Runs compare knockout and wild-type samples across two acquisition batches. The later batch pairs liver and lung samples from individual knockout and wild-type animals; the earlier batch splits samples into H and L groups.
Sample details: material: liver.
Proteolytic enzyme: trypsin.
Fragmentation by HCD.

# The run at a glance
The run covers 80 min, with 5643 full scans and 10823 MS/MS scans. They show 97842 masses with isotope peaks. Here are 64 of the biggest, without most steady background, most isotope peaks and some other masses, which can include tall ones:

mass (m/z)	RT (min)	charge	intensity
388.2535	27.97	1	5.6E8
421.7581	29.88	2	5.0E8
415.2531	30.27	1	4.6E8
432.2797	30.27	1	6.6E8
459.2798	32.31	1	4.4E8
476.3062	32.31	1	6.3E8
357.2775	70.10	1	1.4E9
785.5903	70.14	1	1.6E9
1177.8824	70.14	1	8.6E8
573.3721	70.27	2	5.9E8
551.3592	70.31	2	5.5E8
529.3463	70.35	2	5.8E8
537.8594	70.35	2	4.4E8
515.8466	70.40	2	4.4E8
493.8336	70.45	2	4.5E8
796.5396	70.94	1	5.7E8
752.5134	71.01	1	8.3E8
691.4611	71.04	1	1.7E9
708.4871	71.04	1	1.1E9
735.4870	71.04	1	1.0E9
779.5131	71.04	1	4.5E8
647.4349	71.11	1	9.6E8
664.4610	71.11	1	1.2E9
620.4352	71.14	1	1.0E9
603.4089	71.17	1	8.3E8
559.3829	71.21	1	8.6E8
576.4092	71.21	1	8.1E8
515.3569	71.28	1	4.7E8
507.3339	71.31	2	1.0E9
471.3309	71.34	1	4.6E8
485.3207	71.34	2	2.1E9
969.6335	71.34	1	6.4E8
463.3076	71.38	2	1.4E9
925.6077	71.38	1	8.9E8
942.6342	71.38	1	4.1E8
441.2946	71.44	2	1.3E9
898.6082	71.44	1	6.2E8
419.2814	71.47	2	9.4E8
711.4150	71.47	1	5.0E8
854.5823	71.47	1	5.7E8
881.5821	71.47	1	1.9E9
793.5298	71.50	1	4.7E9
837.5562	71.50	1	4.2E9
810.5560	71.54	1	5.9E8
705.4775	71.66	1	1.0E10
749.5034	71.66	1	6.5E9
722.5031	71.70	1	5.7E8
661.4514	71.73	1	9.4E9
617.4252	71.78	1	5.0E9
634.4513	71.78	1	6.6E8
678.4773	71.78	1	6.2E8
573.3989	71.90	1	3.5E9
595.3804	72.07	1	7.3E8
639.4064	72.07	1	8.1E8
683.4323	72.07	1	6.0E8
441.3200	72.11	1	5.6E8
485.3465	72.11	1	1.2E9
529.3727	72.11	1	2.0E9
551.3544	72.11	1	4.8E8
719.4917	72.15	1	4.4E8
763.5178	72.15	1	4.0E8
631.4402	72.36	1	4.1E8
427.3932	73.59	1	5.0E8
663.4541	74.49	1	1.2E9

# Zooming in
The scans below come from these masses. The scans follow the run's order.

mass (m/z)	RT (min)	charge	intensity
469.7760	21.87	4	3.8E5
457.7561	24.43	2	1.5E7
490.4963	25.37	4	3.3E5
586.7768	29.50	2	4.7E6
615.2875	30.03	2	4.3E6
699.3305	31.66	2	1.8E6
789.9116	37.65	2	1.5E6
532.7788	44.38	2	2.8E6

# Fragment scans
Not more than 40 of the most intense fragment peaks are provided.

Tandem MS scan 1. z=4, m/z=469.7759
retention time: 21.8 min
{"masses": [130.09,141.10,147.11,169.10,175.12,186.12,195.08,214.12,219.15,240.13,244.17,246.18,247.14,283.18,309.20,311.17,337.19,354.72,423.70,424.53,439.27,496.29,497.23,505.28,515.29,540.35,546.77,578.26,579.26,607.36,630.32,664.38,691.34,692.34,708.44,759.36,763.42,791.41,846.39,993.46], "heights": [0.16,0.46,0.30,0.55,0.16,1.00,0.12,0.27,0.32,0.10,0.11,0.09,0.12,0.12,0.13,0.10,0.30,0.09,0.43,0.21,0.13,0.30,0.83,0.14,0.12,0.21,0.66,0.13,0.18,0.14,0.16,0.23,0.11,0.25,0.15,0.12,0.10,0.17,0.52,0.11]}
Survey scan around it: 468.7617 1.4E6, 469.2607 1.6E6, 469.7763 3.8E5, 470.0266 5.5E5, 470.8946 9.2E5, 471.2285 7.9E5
Leading candidate: [+57.0215]-KPAAAPAPAPAPAPAPAKPK [0.30]; alternatively K[+57.0215]PAAAPAPAPAPAPAPAKPK [0.05]
The peaks do not settle the modification site.
Peaks accounted for (best match): 130.09 y1-NH3, 147.11 y1, 169.10 b3-NH3^2+, 186.12 b1, 214.12 internal AAA, 240.13 b5-NH3^2+, 244.17 y2, 283.18 b2, 311.17 internal PAAA, 337.19 b3-NH3, 354.72 y7^2+, 496.29 b5, 505.28 internal PAPAPA, 540.35 y5, 664.38 b7, 708.44 y7

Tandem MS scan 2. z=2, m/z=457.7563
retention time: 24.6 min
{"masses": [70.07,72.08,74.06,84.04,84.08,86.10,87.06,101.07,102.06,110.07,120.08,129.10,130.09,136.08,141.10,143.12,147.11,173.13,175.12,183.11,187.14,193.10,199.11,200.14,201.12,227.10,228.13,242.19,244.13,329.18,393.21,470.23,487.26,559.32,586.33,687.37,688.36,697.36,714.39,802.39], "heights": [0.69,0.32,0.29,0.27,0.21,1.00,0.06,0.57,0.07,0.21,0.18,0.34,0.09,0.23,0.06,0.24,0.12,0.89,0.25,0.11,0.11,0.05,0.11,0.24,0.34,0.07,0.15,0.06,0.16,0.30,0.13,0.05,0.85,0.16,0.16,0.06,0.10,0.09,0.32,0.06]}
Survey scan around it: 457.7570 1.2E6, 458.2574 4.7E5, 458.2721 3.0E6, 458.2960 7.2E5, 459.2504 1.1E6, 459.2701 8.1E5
Leading candidate: TVQVPGTGR [0.98]
Peaks accounted for: 70.07 imm(P), 72.08 imm(V), 74.06 a1, 84.04 imm(Q-NH3), 101.07 imm(Q), 173.13 a2, 175.12 y1, 183.11 b2-H2O, 200.14 internal VQ-CO, 201.12 b2, 228.13 internal VQ, 244.13 y5^2+, 329.18 b3, 470.23 y5-NH3, 487.26 y5, 586.33 y6, 697.36 y7-NH3, 714.39 y7

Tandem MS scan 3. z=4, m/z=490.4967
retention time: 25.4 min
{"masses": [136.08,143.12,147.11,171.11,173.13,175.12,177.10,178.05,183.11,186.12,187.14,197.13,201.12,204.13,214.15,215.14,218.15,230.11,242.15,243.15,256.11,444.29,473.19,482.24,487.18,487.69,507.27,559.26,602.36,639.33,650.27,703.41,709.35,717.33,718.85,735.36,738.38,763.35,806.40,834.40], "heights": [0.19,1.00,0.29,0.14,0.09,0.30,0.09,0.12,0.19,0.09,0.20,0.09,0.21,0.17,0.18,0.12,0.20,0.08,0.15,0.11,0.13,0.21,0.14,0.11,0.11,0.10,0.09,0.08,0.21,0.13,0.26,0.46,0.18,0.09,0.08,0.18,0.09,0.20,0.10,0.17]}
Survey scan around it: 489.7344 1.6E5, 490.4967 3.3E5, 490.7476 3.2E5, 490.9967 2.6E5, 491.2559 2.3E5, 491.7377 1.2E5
Leading candidate: AVNTHC[+57.0215]HADHITGTGVLR [0.90]
Peaks accounted for: 143.12 a2, 171.11 b2, 175.12 y1, 444.29 y4, 602.36 y6, 703.41 y7, 718.85 y13^2+

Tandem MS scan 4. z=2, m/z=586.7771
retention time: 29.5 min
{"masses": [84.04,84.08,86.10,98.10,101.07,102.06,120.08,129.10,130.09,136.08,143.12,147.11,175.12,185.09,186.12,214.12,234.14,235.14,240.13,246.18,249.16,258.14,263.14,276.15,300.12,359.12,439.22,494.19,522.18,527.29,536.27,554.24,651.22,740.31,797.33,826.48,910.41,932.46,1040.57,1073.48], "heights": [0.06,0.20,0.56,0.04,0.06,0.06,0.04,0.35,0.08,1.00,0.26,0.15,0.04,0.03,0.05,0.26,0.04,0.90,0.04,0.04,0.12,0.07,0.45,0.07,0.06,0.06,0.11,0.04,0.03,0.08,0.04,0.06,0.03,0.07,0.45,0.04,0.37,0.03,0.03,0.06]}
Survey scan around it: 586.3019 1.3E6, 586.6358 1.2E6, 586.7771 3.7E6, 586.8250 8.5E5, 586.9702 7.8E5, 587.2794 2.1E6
Leading candidate: VYIGGEDYEK [0.99]
Peaks accounted for: 84.04 imm(E-H2O), 84.08 imm(K-NH3), 86.10 imm(L/I), 102.06 imm(E), 129.10 y1-H2O, 130.09 y1-NH3, 136.08 imm(Y), 147.11 y1, 235.14 a2, 258.14 y2-H2O, 263.14 b2, 276.15 y2, 359.12 internal GGED, 439.22 y3, 554.24 y4, 740.31 y6, 797.33 y7, 910.41 y8, 1073.48 y9

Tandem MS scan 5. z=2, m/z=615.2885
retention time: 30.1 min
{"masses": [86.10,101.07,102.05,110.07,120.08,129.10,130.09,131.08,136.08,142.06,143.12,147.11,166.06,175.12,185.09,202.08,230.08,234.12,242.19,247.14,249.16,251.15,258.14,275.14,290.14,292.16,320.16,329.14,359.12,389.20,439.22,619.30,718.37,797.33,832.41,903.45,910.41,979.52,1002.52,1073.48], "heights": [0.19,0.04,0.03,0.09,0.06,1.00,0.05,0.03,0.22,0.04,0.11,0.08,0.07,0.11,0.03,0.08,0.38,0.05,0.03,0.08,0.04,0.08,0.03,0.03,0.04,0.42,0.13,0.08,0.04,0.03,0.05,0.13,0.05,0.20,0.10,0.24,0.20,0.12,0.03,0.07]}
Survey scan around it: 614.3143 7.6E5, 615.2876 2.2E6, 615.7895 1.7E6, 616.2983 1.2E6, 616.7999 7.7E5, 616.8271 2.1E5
Leading candidate: unidentified

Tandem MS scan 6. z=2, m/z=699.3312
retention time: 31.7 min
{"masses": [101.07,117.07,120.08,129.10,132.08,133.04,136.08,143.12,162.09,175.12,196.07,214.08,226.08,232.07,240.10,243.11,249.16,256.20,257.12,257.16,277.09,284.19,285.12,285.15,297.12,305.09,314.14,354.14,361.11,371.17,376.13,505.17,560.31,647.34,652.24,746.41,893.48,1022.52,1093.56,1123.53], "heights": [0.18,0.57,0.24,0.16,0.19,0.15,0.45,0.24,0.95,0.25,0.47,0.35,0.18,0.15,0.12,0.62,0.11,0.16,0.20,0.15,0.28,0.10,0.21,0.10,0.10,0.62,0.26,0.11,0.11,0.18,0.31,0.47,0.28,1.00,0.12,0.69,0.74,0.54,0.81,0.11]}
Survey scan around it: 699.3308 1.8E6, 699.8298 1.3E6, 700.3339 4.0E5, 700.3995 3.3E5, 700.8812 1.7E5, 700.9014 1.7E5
Leading candidate: [+57.0215]-SC[+57.0215]AEFVSGSQLR [0.85]
Peaks accounted for: 101.07 imm(Q), 117.07 a1, 120.08 imm(F), 133.04 imm(C(cam)), 175.12 y1, 232.07 internal C[+57.0215]A, 277.09 a2, 305.09 b2, 361.11 internal C[+57.0215]AE, 376.13 b3, 505.17 b4, 560.31 y5, 647.34 y6, 652.24 b5, 746.41 y7, 893.48 y8, 1022.52 y9, 1093.56 y10

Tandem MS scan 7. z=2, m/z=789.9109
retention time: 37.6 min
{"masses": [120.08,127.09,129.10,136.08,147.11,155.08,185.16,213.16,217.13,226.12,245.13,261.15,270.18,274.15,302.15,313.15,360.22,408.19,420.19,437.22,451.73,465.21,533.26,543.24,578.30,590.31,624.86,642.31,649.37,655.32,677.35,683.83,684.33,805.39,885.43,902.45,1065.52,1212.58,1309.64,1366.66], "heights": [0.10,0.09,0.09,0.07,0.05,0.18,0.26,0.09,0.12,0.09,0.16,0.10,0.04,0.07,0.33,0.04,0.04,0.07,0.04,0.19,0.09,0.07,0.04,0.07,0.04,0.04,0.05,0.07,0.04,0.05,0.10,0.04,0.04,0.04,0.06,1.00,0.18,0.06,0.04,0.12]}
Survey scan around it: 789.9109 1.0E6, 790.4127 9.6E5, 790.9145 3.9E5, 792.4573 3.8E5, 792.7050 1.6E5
Leading candidate: LVGPFYPQSTEVNK [0.99]
Peaks accounted for: 120.08 imm(F), 127.09 internal GP-CO, 129.10 y1-H2O, 136.08 imm(Y), 147.11 y1, 155.08 internal GP, 185.16 a2, 213.16 b2, 217.13 internal PF-CO, 226.12 internal PQ, 245.13 internal PF, 261.15 y2, 270.18 b3, 302.15 internal GPF, 313.15 internal PQS, 360.22 y3, 408.19 internal PFY, 451.73 y8^2+, 465.21 internal GPFY, 533.26 y9^2+, 543.24 internal PQSTE, 590.31 y5, 642.31 internal PQSTEV, 655.32 y11^2+, 677.35 y6, 683.83 y12^2+, 684.33 y12^2+ isotope, 902.45 y8, 1065.52 y9, 1212.58 y10, 1309.64 y11, 1366.66 y12

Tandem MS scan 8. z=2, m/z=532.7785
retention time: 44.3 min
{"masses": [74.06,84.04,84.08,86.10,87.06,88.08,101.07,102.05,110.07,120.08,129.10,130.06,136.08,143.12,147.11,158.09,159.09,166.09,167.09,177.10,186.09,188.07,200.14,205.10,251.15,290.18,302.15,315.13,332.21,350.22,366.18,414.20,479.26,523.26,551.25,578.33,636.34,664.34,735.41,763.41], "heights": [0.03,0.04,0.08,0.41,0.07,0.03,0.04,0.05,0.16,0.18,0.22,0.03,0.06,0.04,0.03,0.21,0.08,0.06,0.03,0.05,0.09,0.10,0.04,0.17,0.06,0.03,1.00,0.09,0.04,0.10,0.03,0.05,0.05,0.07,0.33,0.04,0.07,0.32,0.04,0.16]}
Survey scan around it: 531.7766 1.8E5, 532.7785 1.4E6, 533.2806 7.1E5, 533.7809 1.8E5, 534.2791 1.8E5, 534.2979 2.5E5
Leading candidate: none found

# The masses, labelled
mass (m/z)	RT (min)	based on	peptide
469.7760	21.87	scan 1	[+57.0215]-KPAAAPAPAPAPAPAPAKPK (only a guess)
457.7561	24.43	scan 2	TVQVPGTGR
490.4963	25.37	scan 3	AVNTHC[+57.0215]HADHITGTGVLR
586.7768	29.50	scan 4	VYIGGEDYEK
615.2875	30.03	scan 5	unlabelled
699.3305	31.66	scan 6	[+57.0215]-SC[+57.0215]AEFVSGSQLR
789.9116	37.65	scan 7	LVGPFYPQSTEVNK
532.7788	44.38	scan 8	unlabelled